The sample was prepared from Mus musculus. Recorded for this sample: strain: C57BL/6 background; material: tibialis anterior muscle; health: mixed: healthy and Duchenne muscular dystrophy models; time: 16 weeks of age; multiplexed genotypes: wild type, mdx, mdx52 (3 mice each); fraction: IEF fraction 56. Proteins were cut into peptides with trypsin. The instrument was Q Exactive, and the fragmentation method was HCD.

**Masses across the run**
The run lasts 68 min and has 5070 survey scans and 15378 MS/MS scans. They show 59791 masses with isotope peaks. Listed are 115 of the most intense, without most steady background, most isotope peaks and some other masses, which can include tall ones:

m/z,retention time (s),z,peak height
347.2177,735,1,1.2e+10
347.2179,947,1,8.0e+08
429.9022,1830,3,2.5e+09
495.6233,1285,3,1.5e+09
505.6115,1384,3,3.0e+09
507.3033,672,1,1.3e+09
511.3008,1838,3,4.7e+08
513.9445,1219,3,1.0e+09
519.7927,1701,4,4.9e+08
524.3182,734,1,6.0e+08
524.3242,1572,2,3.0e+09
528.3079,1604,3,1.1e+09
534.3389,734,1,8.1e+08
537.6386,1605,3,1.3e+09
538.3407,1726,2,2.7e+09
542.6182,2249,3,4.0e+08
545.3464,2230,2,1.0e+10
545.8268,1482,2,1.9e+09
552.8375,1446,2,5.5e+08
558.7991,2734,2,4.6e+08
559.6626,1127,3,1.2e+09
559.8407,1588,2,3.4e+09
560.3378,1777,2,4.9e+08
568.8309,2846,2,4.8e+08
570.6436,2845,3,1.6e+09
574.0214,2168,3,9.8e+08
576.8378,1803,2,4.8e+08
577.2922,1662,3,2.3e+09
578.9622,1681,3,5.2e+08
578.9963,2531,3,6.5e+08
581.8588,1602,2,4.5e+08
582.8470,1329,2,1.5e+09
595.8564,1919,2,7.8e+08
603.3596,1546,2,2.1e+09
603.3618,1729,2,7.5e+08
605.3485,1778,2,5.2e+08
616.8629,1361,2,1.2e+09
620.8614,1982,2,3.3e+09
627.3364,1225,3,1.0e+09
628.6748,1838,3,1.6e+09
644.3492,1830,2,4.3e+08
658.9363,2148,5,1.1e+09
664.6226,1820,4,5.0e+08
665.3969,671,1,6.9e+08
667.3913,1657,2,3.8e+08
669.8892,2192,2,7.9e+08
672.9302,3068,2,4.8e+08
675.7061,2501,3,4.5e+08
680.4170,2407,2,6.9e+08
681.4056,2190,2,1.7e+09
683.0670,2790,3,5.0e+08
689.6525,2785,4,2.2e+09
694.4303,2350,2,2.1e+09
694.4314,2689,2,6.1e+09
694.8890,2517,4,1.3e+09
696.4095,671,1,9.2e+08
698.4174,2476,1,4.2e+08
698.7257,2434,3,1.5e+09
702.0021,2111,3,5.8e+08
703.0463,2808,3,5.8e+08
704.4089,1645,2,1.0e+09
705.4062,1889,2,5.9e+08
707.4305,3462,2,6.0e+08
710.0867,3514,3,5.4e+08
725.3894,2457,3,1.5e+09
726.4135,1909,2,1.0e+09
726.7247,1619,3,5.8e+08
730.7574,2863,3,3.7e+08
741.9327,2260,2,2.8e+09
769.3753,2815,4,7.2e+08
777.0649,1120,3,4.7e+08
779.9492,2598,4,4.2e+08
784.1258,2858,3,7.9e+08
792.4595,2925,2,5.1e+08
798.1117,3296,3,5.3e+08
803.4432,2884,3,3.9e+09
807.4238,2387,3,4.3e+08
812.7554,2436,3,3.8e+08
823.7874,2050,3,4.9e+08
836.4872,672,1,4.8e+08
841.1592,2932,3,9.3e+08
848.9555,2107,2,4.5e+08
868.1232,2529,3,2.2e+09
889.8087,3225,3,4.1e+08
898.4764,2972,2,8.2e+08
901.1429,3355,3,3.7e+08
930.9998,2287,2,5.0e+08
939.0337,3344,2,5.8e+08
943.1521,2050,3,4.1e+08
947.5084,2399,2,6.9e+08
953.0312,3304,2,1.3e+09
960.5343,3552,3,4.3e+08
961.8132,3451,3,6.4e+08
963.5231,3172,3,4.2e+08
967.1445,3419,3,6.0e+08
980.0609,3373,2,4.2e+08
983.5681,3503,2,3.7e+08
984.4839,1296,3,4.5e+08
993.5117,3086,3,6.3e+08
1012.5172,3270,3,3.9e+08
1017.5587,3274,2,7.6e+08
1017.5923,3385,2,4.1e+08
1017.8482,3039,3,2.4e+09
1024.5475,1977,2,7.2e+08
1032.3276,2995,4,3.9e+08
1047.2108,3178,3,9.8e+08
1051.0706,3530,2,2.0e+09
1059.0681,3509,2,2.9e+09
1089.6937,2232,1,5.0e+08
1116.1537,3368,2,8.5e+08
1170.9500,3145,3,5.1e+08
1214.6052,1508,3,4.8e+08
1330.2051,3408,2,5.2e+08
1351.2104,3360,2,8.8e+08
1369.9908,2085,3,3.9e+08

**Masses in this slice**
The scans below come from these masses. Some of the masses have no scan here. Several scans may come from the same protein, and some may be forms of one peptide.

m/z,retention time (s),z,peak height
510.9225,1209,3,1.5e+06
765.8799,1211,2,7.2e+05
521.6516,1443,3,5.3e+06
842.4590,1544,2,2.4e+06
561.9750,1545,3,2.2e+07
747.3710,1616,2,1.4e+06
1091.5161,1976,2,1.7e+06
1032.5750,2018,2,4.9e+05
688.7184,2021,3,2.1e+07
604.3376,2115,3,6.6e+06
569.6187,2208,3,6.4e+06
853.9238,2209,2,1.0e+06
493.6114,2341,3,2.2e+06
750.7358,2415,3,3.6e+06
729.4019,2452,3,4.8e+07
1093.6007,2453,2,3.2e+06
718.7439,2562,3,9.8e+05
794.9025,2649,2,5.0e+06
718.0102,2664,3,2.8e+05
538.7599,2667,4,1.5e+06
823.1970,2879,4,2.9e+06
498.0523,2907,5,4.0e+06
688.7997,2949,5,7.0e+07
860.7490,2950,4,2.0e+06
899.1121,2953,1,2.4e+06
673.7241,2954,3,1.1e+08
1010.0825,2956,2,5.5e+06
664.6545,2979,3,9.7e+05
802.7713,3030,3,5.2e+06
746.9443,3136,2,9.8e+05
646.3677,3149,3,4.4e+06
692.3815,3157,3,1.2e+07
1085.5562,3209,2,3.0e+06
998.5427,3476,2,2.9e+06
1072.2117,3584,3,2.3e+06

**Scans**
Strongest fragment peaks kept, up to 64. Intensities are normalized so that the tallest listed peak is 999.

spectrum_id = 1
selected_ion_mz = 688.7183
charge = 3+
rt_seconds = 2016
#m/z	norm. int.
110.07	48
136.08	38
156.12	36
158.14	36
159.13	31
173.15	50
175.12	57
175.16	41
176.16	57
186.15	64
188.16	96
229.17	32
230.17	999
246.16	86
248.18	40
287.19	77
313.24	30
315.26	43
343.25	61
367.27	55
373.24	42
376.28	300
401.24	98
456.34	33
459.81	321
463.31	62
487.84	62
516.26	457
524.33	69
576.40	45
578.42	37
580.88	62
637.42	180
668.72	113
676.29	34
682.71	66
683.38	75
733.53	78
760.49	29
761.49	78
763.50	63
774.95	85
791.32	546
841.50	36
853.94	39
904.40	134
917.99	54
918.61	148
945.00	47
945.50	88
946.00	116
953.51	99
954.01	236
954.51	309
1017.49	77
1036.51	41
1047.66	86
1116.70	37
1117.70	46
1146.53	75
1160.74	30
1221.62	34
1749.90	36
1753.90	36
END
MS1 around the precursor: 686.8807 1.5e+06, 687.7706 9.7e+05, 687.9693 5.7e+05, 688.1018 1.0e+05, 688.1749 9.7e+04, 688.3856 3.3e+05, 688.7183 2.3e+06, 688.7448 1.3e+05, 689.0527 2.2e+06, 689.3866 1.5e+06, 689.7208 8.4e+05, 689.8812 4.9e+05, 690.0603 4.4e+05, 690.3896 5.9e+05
Assignments:
  376.28 y(1)
  733.53 y(2)
  367.27 y(2)^2
  918.61 y(4)
  459.81 y(4)^2
  1047.66 y(5)
  524.33 y(5)^2
  1160.74 y(6)
  580.88 y(6)^2
  637.42 y(7)^2
  774.95 y(9)^2
  287.19 b(1)
  401.24 b(2)
  516.26 b(3)
  676.29 b(4)
  791.32 b(5)
  904.40 b(6)
  1017.49 b(7)
  1146.53 b(8)
  373.24 a(2)
  682.71 p-H2O^3
  230.17 cleaved tag
First choice: (+229.16)-GNDC(+57.02)DLLEGQK(+229.16)K(+229.16)
Confidence in the match: secure

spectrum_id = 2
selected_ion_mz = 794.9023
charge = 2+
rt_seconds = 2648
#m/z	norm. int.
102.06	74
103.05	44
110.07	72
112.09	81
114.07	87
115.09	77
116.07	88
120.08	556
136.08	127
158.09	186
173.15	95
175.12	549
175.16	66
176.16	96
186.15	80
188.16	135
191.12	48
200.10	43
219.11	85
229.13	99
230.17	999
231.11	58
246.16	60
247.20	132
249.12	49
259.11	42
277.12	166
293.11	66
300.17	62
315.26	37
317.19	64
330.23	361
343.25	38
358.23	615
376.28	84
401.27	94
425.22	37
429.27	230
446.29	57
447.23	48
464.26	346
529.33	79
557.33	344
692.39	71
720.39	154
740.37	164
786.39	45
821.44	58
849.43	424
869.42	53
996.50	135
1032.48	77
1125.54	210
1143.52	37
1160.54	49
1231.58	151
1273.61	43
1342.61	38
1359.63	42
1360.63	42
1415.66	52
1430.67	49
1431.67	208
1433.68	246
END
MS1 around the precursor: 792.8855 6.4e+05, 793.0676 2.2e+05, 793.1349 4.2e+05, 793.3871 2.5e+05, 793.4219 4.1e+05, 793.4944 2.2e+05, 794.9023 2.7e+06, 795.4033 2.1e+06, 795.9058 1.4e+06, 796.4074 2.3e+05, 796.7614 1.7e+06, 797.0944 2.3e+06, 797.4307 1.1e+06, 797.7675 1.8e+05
Assignments:
  175.12 y(1)
  246.16 y(2)
  317.19 y(3)
  464.26 y(4)
  740.37 y(6)
  869.42 y(7)
  1032.48 y(8)
  1160.54 y(9)
  1231.58 y(10)
  358.23 b(1)
  429.27 b(2)
  557.33 b(3)
  720.39 b(4)
  849.43 b(5)
  996.50 b(6)
  1125.54 b(7)
  158.09 y(1)-NH3
  229.13 y(2)-NH3
  300.17 y(3)-NH3
  447.23 y(4)-NH3
  1143.52 y(9)-NH3
  330.23 a(1)
  401.27 a(2)
  529.33 a(3)
  692.39 a(4)
  821.44 a(5)
  786.39 p-NH3^2
  191.12 FA-CO internal
  200.10 AQ internal
  219.11 FA internal
  249.12 EF-CO internal
  259.11 EF-H2O internal
  277.12 EF internal
  293.11 YE internal
  102.06 immonium E
  112.09 immonium R-NH3
  120.08 immonium F
  136.08 immonium Y
  230.17 cleaved tag
First choice: (+229.16)-QAQYEFEFAAR
Confidence in the match: secure

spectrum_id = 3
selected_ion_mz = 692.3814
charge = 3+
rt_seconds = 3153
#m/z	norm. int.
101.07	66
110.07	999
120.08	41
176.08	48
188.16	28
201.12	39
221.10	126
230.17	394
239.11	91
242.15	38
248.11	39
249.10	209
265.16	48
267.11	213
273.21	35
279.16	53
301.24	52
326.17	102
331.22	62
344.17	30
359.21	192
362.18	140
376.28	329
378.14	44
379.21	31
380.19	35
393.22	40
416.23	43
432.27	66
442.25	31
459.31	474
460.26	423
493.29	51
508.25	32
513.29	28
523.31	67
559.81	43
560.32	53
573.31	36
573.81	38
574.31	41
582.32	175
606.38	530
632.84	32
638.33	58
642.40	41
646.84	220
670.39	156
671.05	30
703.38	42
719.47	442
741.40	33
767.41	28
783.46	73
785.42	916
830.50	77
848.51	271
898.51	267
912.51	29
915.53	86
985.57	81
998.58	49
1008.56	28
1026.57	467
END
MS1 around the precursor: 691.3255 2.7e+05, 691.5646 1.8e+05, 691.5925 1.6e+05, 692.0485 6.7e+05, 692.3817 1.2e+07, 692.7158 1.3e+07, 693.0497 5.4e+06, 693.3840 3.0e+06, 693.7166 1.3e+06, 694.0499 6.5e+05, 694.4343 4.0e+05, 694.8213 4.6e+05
Assignments:
  376.28 y(1)
  523.31 y(2)
  783.46 y(4)
  912.51 y(5)
  359.21 b(1)
  460.26 b(2)
  670.39 b(4)
  785.42 b(5)
  898.51 b(6)
  1026.57 b(7)
  582.32 b(8)^2
  646.84 b(9)^2
  703.38 b(10)^2
  459.31 y(2)-CH4SO
  606.38 y(3)-CH4SO
  719.47 y(4)-CH4SO
  848.51 y(5)-CH4SO
  985.57 y(6)-CH4SO
  442.25 b(2)-H2O
  767.41 b(5)-H2O
  1008.56 b(7)-H2O
  573.31 b(8)-H2O^2
  573.81 b(8)-NH3^2
  638.33 b(9)-NH3^2
  331.22 a(1)
  432.27 a(2)
  642.40 a(4)
  998.58 a(7)
  671.05 p-CH4SO^3
  239.11 HE-CO internal
  242.15 LQ internal
  249.10 HE-H2O internal
  267.11 HE internal
  326.17 PLD internal
  362.18 HEL-H2O internal
  379.21 LQH internal
  380.19 HEL internal
  508.25 LQHE internal
  101.07 immonium Q
  110.07 immonium H
  120.08 immonium F
  230.17 cleaved tag
  574.31 b(8)-NH3^2 13C
First choice: (+229.16)-ETPLDLQHELFM(+15.99)K(+229.16)
Confidence in the match: secure

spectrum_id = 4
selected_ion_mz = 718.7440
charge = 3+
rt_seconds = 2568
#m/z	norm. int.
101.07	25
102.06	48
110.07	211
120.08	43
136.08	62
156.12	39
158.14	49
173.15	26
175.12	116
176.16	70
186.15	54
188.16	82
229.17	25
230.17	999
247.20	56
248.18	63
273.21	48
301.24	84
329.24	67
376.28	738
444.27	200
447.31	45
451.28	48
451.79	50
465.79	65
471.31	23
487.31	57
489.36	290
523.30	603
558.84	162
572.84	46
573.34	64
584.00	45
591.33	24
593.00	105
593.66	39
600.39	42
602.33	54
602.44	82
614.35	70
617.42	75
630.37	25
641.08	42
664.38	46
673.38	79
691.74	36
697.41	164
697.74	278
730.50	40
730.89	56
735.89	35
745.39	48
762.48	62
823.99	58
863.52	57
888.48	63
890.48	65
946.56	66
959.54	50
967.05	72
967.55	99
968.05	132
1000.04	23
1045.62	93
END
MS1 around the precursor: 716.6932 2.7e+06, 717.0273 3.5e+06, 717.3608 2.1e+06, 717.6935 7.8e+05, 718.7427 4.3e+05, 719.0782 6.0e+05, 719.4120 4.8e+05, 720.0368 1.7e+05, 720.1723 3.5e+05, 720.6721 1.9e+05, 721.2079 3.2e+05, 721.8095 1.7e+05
Assignments:
  376.28 y(1)
  489.36 y(2)
  602.44 y(3)
  762.48 y(4)
  863.52 y(5)
  329.24 b(1)
  444.27 b(2)
  465.79 b(4)^2
  523.30 b(5)^2
  572.84 b(6)^2
  946.56 y(6)-CH4SO
  301.24 a(1)
  697.41 p-CH4SO^3
  602.33 DK(+229.16)E internal
  102.06 immonium E
  230.17 cleaved tag
  573.34 b(6)^2 13C
  697.74 p-CH4SO^3 13C
First choice: (+229.16)-VDK(+229.16)EDVM(+15.99)TC(+57.02)LIK(+229.16)
Confidence in the match: secure

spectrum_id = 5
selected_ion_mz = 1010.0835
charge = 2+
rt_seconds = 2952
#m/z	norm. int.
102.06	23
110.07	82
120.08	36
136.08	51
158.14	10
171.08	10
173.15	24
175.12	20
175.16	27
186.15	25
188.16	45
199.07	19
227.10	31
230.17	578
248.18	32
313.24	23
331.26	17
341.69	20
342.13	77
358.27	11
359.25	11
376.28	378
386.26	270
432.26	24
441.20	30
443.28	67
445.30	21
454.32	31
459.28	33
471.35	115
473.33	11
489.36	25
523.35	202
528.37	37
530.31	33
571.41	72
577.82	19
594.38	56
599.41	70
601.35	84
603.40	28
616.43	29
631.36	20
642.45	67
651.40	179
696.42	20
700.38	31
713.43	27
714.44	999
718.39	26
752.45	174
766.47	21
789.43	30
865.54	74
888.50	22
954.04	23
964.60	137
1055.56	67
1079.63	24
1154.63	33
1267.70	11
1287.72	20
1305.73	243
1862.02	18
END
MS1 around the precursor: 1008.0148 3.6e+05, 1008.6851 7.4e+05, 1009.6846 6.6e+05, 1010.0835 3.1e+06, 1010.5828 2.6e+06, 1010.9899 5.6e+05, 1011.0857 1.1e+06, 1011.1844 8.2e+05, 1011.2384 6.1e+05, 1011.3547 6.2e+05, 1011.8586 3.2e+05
Assignments:
  376.28 y(1)
  523.35 y(2)
  594.38 y(3)
  651.40 y(4)
  752.45 y(5)
  865.54 y(6)
  964.60 y(7)
  1079.63 y(8)
  1305.73 y(10)
  471.35 b(2)
  528.37 b(3)
  599.41 b(4)
  714.44 b(5)
  1055.56 b(8)
  1154.63 b(9)
  577.82 b(9)^2
  1267.70 b(10)
  358.27 y(1)-H2O
  359.25 y(1)-NH3
  1287.72 y(10)-H2O
  454.32 b(2)-NH3
  696.42 b(5)-H2O
  571.41 a(4)
  227.10 PE internal
  342.13 DPE internal
  441.20 PEDV internal
  601.35 K(+229.16)GAD internal
  102.06 immonium E
  120.08 immonium F
  230.17 cleaved tag
First choice: LK(+229.16)GADPEDVITGAFK(+229.16)
Confidence in the match: secure

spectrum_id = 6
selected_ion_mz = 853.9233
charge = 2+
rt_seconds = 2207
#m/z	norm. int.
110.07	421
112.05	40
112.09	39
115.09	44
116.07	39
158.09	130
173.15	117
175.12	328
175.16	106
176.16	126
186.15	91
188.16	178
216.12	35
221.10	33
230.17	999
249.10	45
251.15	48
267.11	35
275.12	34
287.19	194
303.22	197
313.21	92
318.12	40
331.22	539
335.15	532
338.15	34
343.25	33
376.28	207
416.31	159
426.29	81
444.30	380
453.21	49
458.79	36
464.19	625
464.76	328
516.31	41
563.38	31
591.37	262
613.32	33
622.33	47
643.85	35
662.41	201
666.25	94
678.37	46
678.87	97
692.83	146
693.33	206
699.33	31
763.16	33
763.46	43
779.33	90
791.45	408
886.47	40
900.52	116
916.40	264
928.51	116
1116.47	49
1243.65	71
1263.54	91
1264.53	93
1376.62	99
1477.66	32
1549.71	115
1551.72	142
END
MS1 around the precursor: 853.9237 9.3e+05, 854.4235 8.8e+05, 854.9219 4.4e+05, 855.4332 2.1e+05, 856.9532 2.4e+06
Assignments:
  175.12 y(1)
  335.15 y(2)
  464.19 y(3)
  666.25 y(5)
  779.33 y(6)
  916.40 y(7)
  1116.47 y(9)
  1263.54 y(10)
  1376.62 y(11)
  331.22 b(1)
  444.30 b(2)
  591.37 b(3)
  662.41 b(4)
  791.45 b(5)
  928.51 b(6)
  464.76 b(6)^2
  1243.65 b(9)
  622.33 b(9)^2
  158.09 y(1)-NH3
  318.12 y(2)-NH3
  426.29 b(2)-H2O
  613.32 b(9)-H2O^2
  303.22 a(1)
  416.31 a(2)
  563.38 a(3)
  763.46 a(5)
  900.52 a(6)
  249.10 EH-H2O internal
  251.15 HL internal
  267.11 EH internal
  338.15 AEH internal
  453.21 HLSD internal
  110.07 immonium H
  112.09 immonium R-NH3
  230.17 cleaved tag
First choice: (+229.16)-TIFAEHLSDEC(+57.02)R
Confidence in the match: secure

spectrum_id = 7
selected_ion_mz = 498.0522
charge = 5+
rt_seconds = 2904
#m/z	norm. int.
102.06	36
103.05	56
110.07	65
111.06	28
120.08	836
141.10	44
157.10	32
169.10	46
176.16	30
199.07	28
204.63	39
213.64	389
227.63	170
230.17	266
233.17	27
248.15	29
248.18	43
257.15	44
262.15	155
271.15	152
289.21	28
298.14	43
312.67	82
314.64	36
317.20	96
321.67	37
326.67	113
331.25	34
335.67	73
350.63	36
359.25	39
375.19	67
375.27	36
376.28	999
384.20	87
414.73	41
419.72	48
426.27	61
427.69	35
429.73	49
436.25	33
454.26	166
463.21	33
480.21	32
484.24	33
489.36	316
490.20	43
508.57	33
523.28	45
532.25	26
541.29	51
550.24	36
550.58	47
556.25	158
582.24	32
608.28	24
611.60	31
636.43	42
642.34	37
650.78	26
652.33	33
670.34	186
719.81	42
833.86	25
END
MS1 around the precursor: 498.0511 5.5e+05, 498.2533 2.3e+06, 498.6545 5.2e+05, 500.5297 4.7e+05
Assignments:
  376.28 y(1)
  489.36 y(2)
  636.43 y(3)
  317.20 b(1)
  454.26 b(2)
  227.63 b(2)^2
  541.29 b(3)
  271.15 b(3)^2
  670.34 b(4)
  335.67 b(4)^2
  384.20 b(5)^2
  419.72 b(6)^2
  719.81 b(11)^2
  833.86 b(13)^2
  359.25 y(1)-NH3
  436.25 b(2)-H2O
  523.28 b(3)-H2O
  262.15 b(3)-H2O^2
  652.33 b(4)-H2O
  326.67 b(4)-H2O^2
  375.19 b(5)-H2O^2
  289.21 a(1)
  426.27 a(2)
  642.34 a(4)
  141.10 PA-CO internal
  169.10 PA internal
  298.14 EPA internal
  102.06 immonium E
  110.07 immonium H
  120.08 immonium F
  230.17 cleaved tag
First choice: (+229.16)-SHSEPAEFSAQLDPSFIK(+229.16) and a calcium ion in place of two protons (+37.947 Da), position not fixed by the fragments
Confidence in the match: probable

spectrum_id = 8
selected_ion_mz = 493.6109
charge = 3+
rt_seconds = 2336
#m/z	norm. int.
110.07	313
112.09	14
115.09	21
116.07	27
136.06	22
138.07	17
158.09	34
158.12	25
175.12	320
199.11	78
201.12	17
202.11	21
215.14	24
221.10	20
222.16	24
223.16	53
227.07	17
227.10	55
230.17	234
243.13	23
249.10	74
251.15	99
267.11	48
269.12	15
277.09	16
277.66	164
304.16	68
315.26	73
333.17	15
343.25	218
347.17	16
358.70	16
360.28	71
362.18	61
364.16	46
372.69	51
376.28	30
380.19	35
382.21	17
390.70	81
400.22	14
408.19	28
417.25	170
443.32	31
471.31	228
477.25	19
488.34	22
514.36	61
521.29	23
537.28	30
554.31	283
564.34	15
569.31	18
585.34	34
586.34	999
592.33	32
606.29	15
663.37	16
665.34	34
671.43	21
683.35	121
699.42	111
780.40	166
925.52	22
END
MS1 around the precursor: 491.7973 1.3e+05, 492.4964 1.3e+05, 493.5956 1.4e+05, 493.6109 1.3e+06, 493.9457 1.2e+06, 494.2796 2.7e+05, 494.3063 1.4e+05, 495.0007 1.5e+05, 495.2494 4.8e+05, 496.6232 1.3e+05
Assignments:
  175.12 y(1)
  304.16 y(2)
  417.25 y(3)
  554.31 y(4)
  277.66 y(4)^2
  683.35 y(5)
  780.40 y(6)
  390.70 y(6)^2
  343.25 b(1)
  471.31 b(2)
  586.34 b(3)
  699.42 b(4)
  925.52 b(6)
  158.09 y(1)-NH3
  400.22 y(3)-NH3
  537.28 y(4)-NH3
  665.34 y(5)-H2O
  333.17 y(5)-H2O^2
  569.31 b(3)-NH3
  315.26 a(1)
  443.32 a(2)
  671.43 a(4)
  199.11 PE-CO internal
  215.14 LE-CO internal
  223.16 HL-CO internal
  227.10 PE internal
  243.13 LE internal
  249.10 EH-H2O internal
  251.15 HL internal
  267.11 EH internal
  362.18 EHL-H2O internal
  364.16 PEH internal
  380.19 EHL internal
  477.25 LPEH internal
  606.29 PEHLE internal
  110.07 immonium H
  112.09 immonium R-NH3
  230.17 cleaved tag
First choice: (+229.16)-LQDLPEHLER
Confidence in the match: secure

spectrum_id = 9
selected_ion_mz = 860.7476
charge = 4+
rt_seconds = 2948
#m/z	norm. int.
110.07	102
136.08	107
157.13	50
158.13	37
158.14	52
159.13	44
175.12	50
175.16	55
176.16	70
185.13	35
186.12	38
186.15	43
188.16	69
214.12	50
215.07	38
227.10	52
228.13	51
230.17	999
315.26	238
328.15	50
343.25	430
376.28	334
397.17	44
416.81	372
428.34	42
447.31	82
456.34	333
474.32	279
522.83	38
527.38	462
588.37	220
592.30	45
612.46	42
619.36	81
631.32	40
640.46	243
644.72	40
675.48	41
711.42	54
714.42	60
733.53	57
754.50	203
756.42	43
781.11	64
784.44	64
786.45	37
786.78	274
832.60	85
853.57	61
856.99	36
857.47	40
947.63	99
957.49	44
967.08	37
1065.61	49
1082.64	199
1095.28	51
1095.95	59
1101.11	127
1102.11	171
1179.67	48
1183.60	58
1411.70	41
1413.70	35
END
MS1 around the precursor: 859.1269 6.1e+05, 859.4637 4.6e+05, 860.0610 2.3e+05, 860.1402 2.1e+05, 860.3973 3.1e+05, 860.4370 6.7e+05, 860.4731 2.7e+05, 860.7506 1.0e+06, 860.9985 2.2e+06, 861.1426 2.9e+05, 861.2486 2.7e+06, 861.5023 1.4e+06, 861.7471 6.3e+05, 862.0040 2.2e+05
Assignments:
  376.28 y(1)
  733.53 y(2)
  832.60 y(3)
  416.81 y(3)^2
  947.63 y(4)
  474.32 y(4)^2
  588.37 y(6)^2
  714.42 y(8)^2
  644.72 y(10)^3
  711.42 y(12)^3
  1179.67 y(14)^2
  786.78 y(14)^3
  343.25 b(1)
  456.34 b(2)
  527.38 b(3)
  640.46 b(4)
  754.50 b(5)
  853.57 b(6)
  1082.64 b(8)
  522.83 y(5)-H2O^2
  1065.61 b(8)-NH3
  315.26 a(1)
  428.34 a(2)
  612.46 a(4)
  157.13 IA-CO internal
  185.13 IA internal
  186.12 NV-CO internal
  214.12 NV internal
  227.10 PE internal
  228.13 IN internal
  784.44 PEAEK(+229.16) internal
  110.07 immonium H
  230.17 cleaved tag
First choice: (+229.16)-IIAINVNDPEAEK(+229.16)FHDIDDVK(+229.16)K(+229.16)
Confidence in the match: secure

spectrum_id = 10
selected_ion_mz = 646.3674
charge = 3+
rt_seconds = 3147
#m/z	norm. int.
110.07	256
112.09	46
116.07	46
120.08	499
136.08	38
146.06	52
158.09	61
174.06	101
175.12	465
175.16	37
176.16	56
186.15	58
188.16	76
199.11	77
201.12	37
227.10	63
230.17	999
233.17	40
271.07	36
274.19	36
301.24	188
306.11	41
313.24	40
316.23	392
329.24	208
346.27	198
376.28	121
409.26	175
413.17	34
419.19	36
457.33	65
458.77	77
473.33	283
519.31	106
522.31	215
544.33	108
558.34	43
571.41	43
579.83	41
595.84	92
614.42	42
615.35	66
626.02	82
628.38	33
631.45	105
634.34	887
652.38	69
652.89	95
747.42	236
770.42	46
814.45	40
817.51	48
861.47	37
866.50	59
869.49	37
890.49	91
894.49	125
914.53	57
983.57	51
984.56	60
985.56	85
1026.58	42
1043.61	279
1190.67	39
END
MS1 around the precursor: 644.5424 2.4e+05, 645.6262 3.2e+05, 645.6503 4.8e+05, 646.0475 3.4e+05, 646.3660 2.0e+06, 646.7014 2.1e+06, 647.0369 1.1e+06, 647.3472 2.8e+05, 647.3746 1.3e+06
Assignments:
  175.12 y(1)
  274.19 y(2)
  631.45 y(3)
  316.23 y(3)^2
  817.51 y(5)
  409.26 y(5)^2
  1043.61 y(7)
  522.31 y(7)^2
  1190.67 y(8)
  595.84 y(8)^2
  652.38 y(9)^2
  329.24 b(1)
  519.31 b(2)
  634.34 b(3)
  747.42 b(4)
  894.49 b(5)
  158.09 y(1)-NH3
  614.42 y(3)-NH3
  1026.58 y(7)-NH3
  301.24 a(1)
  866.50 a(5)
  199.11 PE-CO internal
  227.10 PE internal
  306.11 W(+3.99)D internal
  413.17 PEAD internal
  419.19 W(+3.99)DL internal
  457.33 K(+229.16)V internal
  544.33 ADK(+229.16) internal
  770.42 PEADK(+229.16) internal
  869.49 PEADK(+229.16)V internal
  112.09 immonium R-NH3
  120.08 immonium F
  230.17 cleaved tag
  652.89 y(9)^2 13C
First choice: (+229.16)-VW(+3.99)DLFPEADK(+229.16)VR
Confidence in the match: probable

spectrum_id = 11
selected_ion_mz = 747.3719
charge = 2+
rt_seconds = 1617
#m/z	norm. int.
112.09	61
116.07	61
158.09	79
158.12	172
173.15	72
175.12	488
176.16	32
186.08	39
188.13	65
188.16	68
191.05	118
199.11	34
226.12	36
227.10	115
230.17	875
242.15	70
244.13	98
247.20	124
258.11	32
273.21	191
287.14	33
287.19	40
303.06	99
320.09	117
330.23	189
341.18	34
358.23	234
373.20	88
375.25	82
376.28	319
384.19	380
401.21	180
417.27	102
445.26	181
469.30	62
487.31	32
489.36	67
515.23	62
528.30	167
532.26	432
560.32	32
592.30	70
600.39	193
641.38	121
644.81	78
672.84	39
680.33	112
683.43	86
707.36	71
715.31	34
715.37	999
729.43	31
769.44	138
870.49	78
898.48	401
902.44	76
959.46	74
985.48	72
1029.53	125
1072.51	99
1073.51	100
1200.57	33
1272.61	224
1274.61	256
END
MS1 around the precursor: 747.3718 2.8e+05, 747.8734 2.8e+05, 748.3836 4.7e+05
Assignments:
  175.12 y(1)
  401.21 y(3)
  532.26 y(4)
  902.44 y(7)
  358.23 b(1)
  445.26 b(2)
  592.30 b(3)
  158.09 y(1)-NH3
  287.14 y(2)-NH3
  384.19 y(3)-NH3
  515.23 y(4)-NH3
  985.48 y(8)-CH4SO
  1072.51 y(9)-CH4SO
  528.30 b(3)-CH4SO
  641.38 b(4)-CH4SO
  769.44 b(5)-CH4SO
  898.48 b(6)-CH4SO
  1029.53 b(7)-CH4SO
  330.23 a(1)
  417.27 a(2)
  715.37 p-CH4SO^2
  112.09 immonium R-NH3
  230.17 cleaved tag
  1073.51 y(9)-CH4SO 13C
First choice: (+229.16)-QSM(+15.99)LQEMPER
Confidence in the match: secure

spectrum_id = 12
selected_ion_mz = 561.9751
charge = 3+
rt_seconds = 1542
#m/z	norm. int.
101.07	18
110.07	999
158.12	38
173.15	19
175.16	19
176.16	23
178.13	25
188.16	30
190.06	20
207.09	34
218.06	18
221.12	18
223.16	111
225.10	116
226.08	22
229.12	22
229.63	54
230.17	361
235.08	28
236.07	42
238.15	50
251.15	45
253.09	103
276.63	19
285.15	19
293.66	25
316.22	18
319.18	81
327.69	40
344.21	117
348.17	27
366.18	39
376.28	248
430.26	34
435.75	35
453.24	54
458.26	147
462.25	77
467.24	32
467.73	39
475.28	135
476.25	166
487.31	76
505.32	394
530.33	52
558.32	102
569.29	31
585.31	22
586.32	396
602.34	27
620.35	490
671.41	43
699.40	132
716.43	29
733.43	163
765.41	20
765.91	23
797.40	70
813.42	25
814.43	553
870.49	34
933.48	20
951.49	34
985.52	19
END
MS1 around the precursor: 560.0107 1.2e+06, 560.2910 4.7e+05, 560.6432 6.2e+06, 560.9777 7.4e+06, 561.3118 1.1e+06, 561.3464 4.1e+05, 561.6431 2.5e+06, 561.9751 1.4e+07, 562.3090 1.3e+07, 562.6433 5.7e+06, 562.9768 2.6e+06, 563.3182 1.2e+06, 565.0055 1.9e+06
Assignments:
  376.28 y(1)
  505.32 y(2)
  620.35 y(3)
  733.43 y(4)
  870.49 y(5)
  435.75 y(5)^2
  985.52 y(6)
  344.21 b(1)
  458.26 b(2)
  586.32 b(3)
  699.40 b(4)
  814.43 b(5)
  951.49 b(6)
  476.25 b(6)^2
  487.31 y(2)-H2O
  602.34 y(3)-H2O
  569.29 b(3)-NH3
  797.40 b(5)-NH3
  933.48 b(6)-H2O
  467.24 b(6)-H2O^2
  467.73 b(6)-NH3^2
  316.22 a(1)
  430.26 a(2)
  558.32 a(3)
  671.41 a(4)
  223.16 HI-CO internal
  225.10 DH-CO internal
  229.12 ID internal
  251.15 HI internal
  253.09 DH internal
  366.18 IDH internal
  101.07 immonium Q
  110.07 immonium H
  230.17 cleaved tag
First choice: (+229.16)-NNQIDHIDEK(+229.16)
Confidence in the match: secure

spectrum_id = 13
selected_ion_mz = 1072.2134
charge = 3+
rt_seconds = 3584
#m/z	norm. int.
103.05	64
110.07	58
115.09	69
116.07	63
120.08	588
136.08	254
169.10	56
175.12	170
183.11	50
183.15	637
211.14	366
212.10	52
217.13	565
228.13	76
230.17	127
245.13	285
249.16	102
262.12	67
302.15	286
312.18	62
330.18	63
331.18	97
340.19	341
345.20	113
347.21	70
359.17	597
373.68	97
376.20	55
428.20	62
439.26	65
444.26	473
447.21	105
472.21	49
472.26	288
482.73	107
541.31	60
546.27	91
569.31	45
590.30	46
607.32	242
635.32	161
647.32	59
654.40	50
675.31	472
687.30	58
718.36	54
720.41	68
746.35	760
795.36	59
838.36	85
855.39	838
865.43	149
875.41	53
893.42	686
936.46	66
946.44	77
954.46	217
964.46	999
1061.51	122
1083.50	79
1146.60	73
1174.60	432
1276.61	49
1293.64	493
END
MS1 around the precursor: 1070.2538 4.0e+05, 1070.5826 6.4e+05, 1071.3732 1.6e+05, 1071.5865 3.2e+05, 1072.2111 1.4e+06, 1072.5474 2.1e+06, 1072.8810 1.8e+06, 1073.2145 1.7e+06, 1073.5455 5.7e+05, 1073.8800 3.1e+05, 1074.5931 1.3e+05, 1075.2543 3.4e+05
Assignments:
  175.12 y(1)
  312.18 y(2)
  472.21 y(3)
  687.30 y(5)
  855.39 y(7)
  428.20 y(7)^2
  954.46 y(8)
  1083.50 y(9)
  1293.64 y(11)
  647.32 y(11)^2
  345.20 b(1)
  546.27 b(4)
  675.31 b(5)
  746.35 b(6)
  893.42 b(7)
  964.46 b(8)
  1061.51 b(9)
  1174.60 b(10)
  838.36 y(7)-NH3
  1276.61 y(11)-NH3
  875.41 b(7)-H2O
  946.44 b(8)-H2O
  718.36 a(6)
  865.43 a(7)
  936.46 a(8)
  1146.60 a(10)
  169.10 AP internal
  183.15 PI-CO internal
  211.14 PI internal
  217.13 PF-CO internal
  228.13 GGI internal
  245.13 PF internal
  262.12 FGG internal
  302.15 PFG internal
  340.19 PLE internal
  359.17 PFGG internal
  439.26 PLEV internal
  472.26 PFGGI internal
  569.31 PIPFGG internal
  635.32 PFGGIY internal
  110.07 immonium H
  120.08 immonium F
  136.08 immonium Y
  230.17 cleaved tag
First choice: (+229.16)-DSGGEAFAPIPFGGIYLPLEVPASQC(+57.02)HR
Confidence in the match: secure

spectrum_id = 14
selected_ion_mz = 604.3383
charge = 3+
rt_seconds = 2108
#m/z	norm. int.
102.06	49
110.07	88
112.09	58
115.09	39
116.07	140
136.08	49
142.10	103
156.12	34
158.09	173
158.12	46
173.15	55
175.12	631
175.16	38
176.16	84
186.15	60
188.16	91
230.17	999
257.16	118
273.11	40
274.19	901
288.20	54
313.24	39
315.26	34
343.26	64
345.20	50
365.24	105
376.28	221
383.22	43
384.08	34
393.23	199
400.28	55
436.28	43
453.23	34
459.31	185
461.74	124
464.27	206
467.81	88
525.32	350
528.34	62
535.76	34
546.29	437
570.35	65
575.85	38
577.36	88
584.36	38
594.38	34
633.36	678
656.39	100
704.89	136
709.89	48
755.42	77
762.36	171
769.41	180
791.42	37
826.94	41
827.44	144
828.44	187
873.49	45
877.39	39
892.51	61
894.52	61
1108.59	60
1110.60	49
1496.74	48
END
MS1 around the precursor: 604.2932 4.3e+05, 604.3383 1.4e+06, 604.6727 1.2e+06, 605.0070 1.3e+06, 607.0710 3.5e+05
Assignments:
  175.12 y(1)
  274.19 y(2)
  762.36 y(6)
  877.39 y(7)
  464.27 b(2)
  577.36 b(3)
  467.81 b(4)^2
  525.32 b(5)^2
  575.85 b(6)^2
  704.89 b(8)^2
  769.41 b(9)^2
  158.09 y(1)-NH3
  257.16 y(2)-NH3
  436.28 a(2)
  102.06 immonium E
  112.09 immonium R-NH3
  230.17 cleaved tag
First choice: (+229.16)-FSLK(+229.16)DTEEEVR
Confidence in the match: secure

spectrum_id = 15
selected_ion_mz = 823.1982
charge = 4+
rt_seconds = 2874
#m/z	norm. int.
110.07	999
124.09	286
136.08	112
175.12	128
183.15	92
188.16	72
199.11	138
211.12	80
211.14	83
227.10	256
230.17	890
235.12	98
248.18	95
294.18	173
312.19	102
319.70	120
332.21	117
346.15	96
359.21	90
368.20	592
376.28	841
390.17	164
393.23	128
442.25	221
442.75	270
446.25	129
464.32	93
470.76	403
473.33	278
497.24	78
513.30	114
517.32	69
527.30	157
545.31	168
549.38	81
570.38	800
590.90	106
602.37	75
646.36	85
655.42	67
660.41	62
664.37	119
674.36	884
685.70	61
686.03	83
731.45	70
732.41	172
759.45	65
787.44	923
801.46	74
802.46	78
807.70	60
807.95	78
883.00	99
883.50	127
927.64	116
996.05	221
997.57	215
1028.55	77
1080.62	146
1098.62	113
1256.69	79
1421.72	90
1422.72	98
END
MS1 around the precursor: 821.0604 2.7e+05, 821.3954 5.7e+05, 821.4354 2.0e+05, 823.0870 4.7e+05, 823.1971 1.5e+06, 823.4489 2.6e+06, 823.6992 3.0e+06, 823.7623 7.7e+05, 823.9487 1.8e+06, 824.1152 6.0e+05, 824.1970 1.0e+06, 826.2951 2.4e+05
Assignments:
  376.28 y(1)
  473.33 y(2)
  570.38 y(3)
  927.64 y(4)
  464.32 y(4)^2
  549.38 y(6)^2
  685.70 y(13)^3
  359.21 b(1)
  446.25 b(2)
  545.31 b(3)
  674.36 b(4)
  787.44 b(5)
  997.57 b(7)
  1098.62 b(8)
  527.30 b(3)-H2O
  1080.62 b(8)-H2O
  517.32 a(3)
  646.36 a(4)
  759.45 a(5)
  183.15 LP-CO internal
  199.11 PE-CO internal
  211.14 LP internal
  227.10 PE internal
  235.12 HP internal
  294.18 PLT-H2O internal
  312.19 PLT internal
  390.17 PEY internal
  110.07 immonium H
  136.08 immonium Y
  230.17 cleaved tag
  686.03 y(13)^3 13C
First choice: (+229.16)-ESVELPLTHPEYYEEM(+15.99)GIK(+229.16)PPK(+229.16)
Confidence in the match: secure

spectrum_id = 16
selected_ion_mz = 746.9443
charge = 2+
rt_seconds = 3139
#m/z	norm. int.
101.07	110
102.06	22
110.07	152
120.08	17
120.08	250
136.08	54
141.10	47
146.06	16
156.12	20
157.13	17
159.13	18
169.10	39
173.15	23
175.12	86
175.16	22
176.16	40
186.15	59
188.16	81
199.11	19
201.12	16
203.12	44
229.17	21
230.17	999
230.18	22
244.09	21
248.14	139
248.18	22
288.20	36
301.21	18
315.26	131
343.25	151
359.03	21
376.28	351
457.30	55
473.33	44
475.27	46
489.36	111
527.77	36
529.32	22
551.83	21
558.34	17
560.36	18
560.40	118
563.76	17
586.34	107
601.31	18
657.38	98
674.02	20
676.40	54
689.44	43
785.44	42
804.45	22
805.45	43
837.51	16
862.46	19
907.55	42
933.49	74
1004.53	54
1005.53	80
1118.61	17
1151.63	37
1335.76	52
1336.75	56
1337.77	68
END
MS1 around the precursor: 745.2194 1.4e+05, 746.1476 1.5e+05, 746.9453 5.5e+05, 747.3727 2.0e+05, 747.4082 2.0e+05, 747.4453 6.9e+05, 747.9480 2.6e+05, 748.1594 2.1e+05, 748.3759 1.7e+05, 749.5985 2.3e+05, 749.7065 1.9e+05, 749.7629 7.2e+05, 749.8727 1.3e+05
Assignments:
  376.28 y(1)
  489.36 y(2)
  560.40 y(3)
  689.44 y(4)
  907.55 y(6)
  343.25 b(1)
  457.30 b(2)
  586.34 b(3)
  657.38 b(4)
  804.45 b(5)
  933.49 b(6)
  1004.53 b(7)
  315.26 a(1)
  558.34 a(3)
  102.06 immonium E
  120.08 immonium F
  230.17 cleaved tag
First choice: (+229.16)-INEAFEALK(+229.16)
Confidence in the match: secure

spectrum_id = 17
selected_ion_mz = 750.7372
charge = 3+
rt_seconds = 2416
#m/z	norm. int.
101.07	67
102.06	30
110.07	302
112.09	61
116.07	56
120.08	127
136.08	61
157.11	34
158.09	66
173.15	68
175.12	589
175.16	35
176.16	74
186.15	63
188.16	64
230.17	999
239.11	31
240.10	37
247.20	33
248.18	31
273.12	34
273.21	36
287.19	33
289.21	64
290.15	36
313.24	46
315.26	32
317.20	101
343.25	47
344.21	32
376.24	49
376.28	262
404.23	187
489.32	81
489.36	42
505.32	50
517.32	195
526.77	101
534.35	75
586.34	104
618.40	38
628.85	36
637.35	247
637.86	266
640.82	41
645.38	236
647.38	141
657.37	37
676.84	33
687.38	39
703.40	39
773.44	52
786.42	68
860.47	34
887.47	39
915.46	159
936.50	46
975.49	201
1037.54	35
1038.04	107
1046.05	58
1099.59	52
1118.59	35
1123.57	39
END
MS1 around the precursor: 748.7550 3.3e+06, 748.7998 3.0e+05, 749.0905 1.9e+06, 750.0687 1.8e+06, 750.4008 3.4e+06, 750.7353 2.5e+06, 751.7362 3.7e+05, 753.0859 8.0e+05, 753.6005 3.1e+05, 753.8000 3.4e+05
Assignments:
  175.12 y(1)
  290.15 y(2)
  317.20 b(1)
  404.23 b(2)
  517.32 b(3)
  645.38 b(4)
  773.44 b(5)
  936.50 b(6)
  157.11 y(1)-H2O
  158.09 y(1)-NH3
  273.12 y(2)-NH3
  289.21 a(1)
  376.24 a(2)
  489.32 a(3)
  101.07 immonium Q
  102.06 immonium E
  112.09 immonium R-NH3
  120.08 immonium F
  136.08 immonium Y
  230.17 cleaved tag
First choice: (+229.16)-SSLQQYDFEYK(+229.16)LDR
Confidence in the match: favoured

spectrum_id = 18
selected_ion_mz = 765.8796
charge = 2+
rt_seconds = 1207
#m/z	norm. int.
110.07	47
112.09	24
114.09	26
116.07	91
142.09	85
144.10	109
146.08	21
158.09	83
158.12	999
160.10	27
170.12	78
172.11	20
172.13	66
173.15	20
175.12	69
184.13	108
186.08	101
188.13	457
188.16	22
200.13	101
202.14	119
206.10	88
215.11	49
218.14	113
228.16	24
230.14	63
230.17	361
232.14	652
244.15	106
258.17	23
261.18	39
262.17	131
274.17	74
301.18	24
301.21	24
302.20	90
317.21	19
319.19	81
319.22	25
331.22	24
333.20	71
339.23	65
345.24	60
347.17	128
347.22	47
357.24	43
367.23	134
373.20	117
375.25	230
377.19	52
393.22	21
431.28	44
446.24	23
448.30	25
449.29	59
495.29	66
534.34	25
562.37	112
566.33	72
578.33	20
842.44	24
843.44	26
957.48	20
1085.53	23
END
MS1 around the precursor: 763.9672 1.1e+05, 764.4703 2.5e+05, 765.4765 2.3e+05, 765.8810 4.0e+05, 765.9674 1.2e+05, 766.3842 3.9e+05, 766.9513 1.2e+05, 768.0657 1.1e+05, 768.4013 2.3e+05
Assignments:
  175.12 y(1)
  232.14 y(2)
  347.17 y(3)
  446.24 y(4)
  367.23 b(1)
  495.29 b(2)
  566.33 b(3)
  842.44 b(5)
  1085.53 b(7)
  158.09 y(1)-NH3
  215.11 y(2)-NH3
  339.23 a(1)
  110.07 immonium H
  112.09 immonium R-NH3
  230.17 cleaved tag
First choice: (+229.16)-HQAFENEVN(+0.98)GR
Confidence in the match: secure

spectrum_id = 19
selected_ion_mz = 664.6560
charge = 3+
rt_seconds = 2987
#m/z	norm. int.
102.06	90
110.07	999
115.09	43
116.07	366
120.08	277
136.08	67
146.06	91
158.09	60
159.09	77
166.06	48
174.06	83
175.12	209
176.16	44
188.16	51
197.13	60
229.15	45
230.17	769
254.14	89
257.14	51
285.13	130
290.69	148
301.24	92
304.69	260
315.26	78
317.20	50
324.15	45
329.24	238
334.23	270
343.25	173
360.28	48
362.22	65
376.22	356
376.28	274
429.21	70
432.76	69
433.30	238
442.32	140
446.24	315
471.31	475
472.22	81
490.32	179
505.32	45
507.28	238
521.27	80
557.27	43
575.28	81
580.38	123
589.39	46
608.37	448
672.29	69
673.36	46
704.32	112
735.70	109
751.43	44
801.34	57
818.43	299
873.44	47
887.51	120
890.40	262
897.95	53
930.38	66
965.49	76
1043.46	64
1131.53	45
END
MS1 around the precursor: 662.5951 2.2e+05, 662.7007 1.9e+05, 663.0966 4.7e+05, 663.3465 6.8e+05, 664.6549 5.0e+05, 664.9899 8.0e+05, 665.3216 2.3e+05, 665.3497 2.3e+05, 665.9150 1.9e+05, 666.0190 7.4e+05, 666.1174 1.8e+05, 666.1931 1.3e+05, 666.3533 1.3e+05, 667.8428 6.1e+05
Assignments:
  175.12 y(1)
  446.24 y(4)
  575.28 y(5)
  704.32 y(6)
  890.40 y(7)
  317.20 b(1)
  507.28 b(2)
  818.43 b(5)
  965.49 b(6)
  158.09 y(1)-NH3
  429.21 y(4)-NH3
  557.27 y(5)-H2O
  102.06 immonium E
  110.07 immonium H
  120.08 immonium F
  159.09 immonium W
  230.17 cleaved tag
First choice: (+229.16)-SW(+3.99)PVDFHWEEPSSR
Confidence in the match: probable

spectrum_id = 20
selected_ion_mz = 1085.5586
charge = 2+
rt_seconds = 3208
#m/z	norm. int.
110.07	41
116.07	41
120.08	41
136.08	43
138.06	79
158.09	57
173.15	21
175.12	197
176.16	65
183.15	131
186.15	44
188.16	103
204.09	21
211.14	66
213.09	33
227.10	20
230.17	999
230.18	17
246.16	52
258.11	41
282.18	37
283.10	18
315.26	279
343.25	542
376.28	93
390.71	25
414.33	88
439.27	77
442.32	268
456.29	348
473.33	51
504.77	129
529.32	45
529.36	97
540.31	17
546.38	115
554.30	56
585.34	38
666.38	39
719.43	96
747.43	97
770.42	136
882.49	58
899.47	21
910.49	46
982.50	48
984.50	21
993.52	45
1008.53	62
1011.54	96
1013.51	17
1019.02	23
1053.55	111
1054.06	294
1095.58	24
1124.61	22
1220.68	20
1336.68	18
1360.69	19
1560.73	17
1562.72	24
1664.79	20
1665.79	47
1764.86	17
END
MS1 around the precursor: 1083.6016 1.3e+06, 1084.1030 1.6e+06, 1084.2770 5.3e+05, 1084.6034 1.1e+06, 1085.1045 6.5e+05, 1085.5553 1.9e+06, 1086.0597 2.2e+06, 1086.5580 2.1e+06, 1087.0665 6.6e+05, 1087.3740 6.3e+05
Assignments:
  175.12 y(1)
  246.16 y(2)
  456.29 y(4)
  585.34 y(5)
  770.42 y(7)
  899.47 y(8)
  343.25 b(1)
  442.32 b(2)
  529.36 b(3)
  747.43 b(4)
  910.49 b(5)
  1011.54 b(6)
  1124.61 b(7)
  158.09 y(1)-NH3
  439.27 y(4)-NH3
  982.50 y(9)-CH4SO
  1095.58 y(10)-CH4SO
  1664.79 y(14)-CH4SO
  993.52 b(6)-H2O
  315.26 a(1)
  414.33 a(2)
  719.43 a(4)
  882.49 a(5)
  1053.55 p-CH4SO^2
  183.15 PI-CO internal
  211.14 PI internal
  227.10 EP internal
  258.11 QE internal
  282.18 PIA internal
  136.08 immonium Y
  230.17 cleaved tag
First choice: (+229.16)-LVSW(+31.99)YTLM(+15.99)EGQEPIAR
Confidence in the match: probable

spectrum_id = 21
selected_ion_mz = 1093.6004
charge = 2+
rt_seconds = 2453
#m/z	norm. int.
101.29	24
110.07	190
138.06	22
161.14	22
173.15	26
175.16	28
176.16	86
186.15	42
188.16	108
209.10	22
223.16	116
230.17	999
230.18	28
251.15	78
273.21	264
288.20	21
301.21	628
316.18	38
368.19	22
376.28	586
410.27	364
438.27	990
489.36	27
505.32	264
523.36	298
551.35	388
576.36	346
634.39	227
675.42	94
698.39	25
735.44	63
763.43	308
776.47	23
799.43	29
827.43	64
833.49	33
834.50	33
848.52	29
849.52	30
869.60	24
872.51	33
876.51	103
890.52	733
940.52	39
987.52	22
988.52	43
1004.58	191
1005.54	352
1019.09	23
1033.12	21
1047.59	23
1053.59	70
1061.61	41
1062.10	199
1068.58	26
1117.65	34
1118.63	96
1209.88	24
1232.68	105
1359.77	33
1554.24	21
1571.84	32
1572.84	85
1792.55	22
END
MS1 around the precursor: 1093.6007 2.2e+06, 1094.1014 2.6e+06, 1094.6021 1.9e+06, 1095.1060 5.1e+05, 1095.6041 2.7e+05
Assignments:
  376.28 y(1)
  505.32 y(2)
  576.36 y(3)
  675.42 y(4)
  776.47 y(5)
  833.49 y(6)
  890.52 y(7)
  1005.54 y(8)
  1118.63 y(9)
  1359.77 y(11)
  301.21 b(1)
  438.27 b(2)
  551.35 b(3)
  698.39 b(4)
  827.43 b(5)
  940.52 b(6)
  1068.58 b(7)
  872.51 y(7)-H2O
  987.52 y(8)-H2O
  988.52 y(8)-NH3
  1571.84 y(13)-CH4SO
  634.39 b(4)-CH4SO
  763.43 b(5)-CH4SO
  876.51 b(6)-CH4SO
  1004.58 b(7)-CH4SO
  1117.65 b(8)-CH4SO
  1232.68 b(9)-CH4SO
  273.21 a(1)
  410.27 a(2)
  523.36 a(3)
  799.43 a(5)
  1061.61 p-CH4SO^2
  223.16 HI-CO internal
  251.15 HI internal
  110.07 immonium H
  230.17 cleaved tag
First choice: (+229.16)-AHIM(+15.99)EIQLN(+0.98)GGTVAEK(+229.16)
Confidence in the match: secure

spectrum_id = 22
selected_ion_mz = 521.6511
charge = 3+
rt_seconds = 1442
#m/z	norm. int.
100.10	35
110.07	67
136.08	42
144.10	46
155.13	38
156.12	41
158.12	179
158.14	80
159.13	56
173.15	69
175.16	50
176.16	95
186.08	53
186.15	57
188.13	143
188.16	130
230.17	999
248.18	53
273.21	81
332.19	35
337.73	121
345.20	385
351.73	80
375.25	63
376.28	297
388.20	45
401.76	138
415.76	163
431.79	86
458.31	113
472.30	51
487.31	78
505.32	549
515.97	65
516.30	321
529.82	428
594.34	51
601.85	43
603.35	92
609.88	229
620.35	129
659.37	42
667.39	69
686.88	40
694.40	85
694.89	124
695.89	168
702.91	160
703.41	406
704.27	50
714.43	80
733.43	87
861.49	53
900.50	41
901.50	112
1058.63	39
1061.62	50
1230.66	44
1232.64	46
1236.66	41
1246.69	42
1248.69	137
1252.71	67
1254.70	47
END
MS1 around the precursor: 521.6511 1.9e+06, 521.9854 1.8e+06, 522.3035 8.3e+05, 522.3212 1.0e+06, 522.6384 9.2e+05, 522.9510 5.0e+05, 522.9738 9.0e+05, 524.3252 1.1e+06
Assignments:
  376.28 y(1)
  505.32 y(2)
  620.35 y(3)
  733.43 y(4)
  861.49 y(5)
  609.88 y(6)^2
  345.20 b(1)
  351.73 b(2)^2
  415.76 b(3)^2
  472.30 b(4)^2
  1058.63 b(5)
  529.82 b(5)^2
  594.34 b(6)^2
  487.31 y(2)-H2O
  515.97 p-NH3^3
  714.43 K(+229.16)QLN(+0.98) internal
  230.17 cleaved tag
First choice: (+229.16)-DK(+229.16)QLN(+0.98)EK(+229.16)
Confidence in the match: secure

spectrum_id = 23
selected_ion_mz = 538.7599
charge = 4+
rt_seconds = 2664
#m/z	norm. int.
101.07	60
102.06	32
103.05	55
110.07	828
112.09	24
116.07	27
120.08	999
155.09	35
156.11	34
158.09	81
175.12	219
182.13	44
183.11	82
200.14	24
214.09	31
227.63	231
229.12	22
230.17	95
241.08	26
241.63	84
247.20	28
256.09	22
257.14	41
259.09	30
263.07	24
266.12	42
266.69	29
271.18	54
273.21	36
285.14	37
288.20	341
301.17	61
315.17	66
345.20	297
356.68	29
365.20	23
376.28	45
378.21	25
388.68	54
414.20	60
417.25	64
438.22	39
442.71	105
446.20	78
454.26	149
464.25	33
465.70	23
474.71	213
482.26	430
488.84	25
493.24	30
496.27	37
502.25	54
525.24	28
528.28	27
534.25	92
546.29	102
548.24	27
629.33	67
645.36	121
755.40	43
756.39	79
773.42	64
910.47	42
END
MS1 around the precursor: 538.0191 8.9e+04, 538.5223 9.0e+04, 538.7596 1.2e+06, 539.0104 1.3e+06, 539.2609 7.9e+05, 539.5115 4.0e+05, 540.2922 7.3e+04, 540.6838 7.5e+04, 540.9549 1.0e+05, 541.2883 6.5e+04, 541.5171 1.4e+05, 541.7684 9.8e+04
Assignments:
  175.12 y(1)
  288.20 y(2)
  417.25 y(3)
  546.29 y(4)
  645.36 y(5)
  773.42 y(6)
  910.47 y(7)
  345.20 b(1)
  482.26 b(2)
  241.63 b(2)^2
  629.33 b(3)
  315.17 b(3)^2
  388.68 b(4)^2
  446.20 b(5)^2
  474.71 b(6)^2
  548.24 b(7)^2
  158.09 y(1)-NH3
  271.18 y(2)-NH3
  528.28 y(4)-H2O
  755.40 y(6)-H2O
  756.39 y(6)-NH3
  378.21 y(6)-H2O^2
  464.25 b(2)-H2O
  465.70 b(6)-H2O^2
  454.26 a(2)
  229.12 VE internal
  241.08 EE-H2O internal
  257.14 HF-CO internal
  259.09 EE internal
  263.07 M(+15.99)D internal
  266.12 HQ internal
  285.14 HF internal
  101.07 immonium Q
  102.06 immonium E
  110.07 immonium H
  112.09 immonium R-NH3
  120.08 immonium F
  230.17 cleaved tag
First choice: (+229.16)-DHFM(+15.99)DGFFHQVEEIR
Confidence in the match: secure

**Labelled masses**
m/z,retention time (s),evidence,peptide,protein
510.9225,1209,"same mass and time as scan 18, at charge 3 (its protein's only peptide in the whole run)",(+229.16)-HQAFENEVN(+0.98)GR,Spta1 (rests on one peptide)
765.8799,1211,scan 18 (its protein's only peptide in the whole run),(+229.16)-HQAFENEVN(+0.98)GR,Spta1 (rests on one peptide)
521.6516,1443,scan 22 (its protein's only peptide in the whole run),(+229.16)-DK(+229.16)QLN(+0.98)EK(+229.16),Macrod1 (rests on one peptide)
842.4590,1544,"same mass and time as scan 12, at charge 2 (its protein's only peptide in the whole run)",(+229.16)-NNQIDHIDEK(+229.16),Lum (rests on one peptide)
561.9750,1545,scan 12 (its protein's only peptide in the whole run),(+229.16)-NNQIDHIDEK(+229.16),Lum (rests on one peptide)
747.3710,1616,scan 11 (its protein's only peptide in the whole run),(+229.16)-QSM(+15.99)LQEMPER,Uqcc3 (rests on one peptide)
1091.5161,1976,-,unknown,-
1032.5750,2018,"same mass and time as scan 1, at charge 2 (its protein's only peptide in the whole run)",(+229.16)-GNDC(+57.02)DLLEGQK(+229.16)K(+229.16),Odr4 (rests on one peptide)
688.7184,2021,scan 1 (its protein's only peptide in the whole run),(+229.16)-GNDC(+57.02)DLLEGQK(+229.16)K(+229.16),Odr4 (rests on one peptide)
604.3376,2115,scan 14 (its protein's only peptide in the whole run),(+229.16)-FSLK(+229.16)DTEEEVR,Ryr2 (rests on one peptide)
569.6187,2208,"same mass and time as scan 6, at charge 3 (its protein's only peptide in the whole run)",(+229.16)-TIFAEHLSDEC(+57.02)R,Rpl3l (rests on one peptide)
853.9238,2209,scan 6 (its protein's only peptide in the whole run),(+229.16)-TIFAEHLSDEC(+57.02)R,Rpl3l (rests on one peptide)
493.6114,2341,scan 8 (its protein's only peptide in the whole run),(+229.16)-LQDLPEHLER,Pdzrn3 (rests on one peptide)
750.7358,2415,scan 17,(+229.16)-SSLQQYDFEYK(+229.16)LDR (uncertain),-
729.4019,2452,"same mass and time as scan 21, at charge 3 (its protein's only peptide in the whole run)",(+229.16)-AHIM(+15.99)EIQLN(+0.98)GGTVAEK(+229.16),Rpl3l (rests on one peptide)
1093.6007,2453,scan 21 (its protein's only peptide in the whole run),(+229.16)-AHIM(+15.99)EIQLN(+0.98)GGTVAEK(+229.16),Rpl3l (rests on one peptide)
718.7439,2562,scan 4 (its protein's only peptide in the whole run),(+229.16)-VDK(+229.16)EDVM(+15.99)TC(+57.02)LIK(+229.16),Pank4 (rests on one peptide)
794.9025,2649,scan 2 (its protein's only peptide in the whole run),(+229.16)-QAQYEFEFAAR,Hyal2 (rests on one peptide)
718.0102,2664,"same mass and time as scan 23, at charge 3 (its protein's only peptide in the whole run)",(+229.16)-DHFM(+15.99)DGFFHQVEEIR,Stx2 (rests on one peptide)
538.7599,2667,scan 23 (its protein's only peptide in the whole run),(+229.16)-DHFM(+15.99)DGFFHQVEEIR,Stx2 (rests on one peptide)
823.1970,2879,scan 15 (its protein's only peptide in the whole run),(+229.16)-ESVELPLTHPEYYEEM(+15.99)GIK(+229.16)PPK(+229.16),Psmc1 (rests on one peptide)
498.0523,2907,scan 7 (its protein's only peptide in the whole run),"(+229.16)-SHSEPAEFSAQLDPSFIK(+229.16), carrying a calcium ion in place of two protons (+37.947 Da) at an undetermined site",Mpst (rests on one peptide)
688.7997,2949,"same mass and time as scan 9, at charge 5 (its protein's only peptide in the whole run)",(+229.16)-IIAINVNDPEAEK(+229.16)FHDIDDVK(+229.16)K(+229.16),Ppa2 (rests on one peptide)
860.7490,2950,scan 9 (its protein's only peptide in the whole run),(+229.16)-IIAINVNDPEAEK(+229.16)FHDIDDVK(+229.16)K(+229.16),Ppa2 (rests on one peptide)
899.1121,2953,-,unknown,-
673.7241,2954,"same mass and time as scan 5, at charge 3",LK(+229.16)GADPEDVITGAFK(+229.16),Myl11
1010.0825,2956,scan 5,LK(+229.16)GADPEDVITGAFK(+229.16),Myl11
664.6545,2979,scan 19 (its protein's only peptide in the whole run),(+229.16)-SW(+3.99)PVDFHWEEPSSR,Abhd16a (rests on one peptide)
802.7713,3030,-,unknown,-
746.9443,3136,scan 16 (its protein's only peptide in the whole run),(+229.16)-INEAFEALK(+229.16),Myf6 (rests on one peptide)
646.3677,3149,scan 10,(+229.16)-VW(+3.99)DLFPEADK(+229.16)VR,Eif3c
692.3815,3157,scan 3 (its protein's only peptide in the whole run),(+229.16)-ETPLDLQHELFM(+15.99)K(+229.16),Alg1 (rests on one peptide)
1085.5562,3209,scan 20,(+229.16)-LVSW(+31.99)YTLM(+15.99)EGQEPIAR,Usp15
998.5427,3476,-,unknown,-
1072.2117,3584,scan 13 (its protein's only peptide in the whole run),(+229.16)-DSGGEAFAPIPFGGIYLPLEVPASQC(+57.02)HR,Otud7b (rests on one peptide)

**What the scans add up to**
- Scans 6 and 21: 2 peptides of Large ribosomal subunit protein uL3-like (Rpl3l, E9PWZ3). These scans cover residues 104-115 and 178-193 of its 407 residues.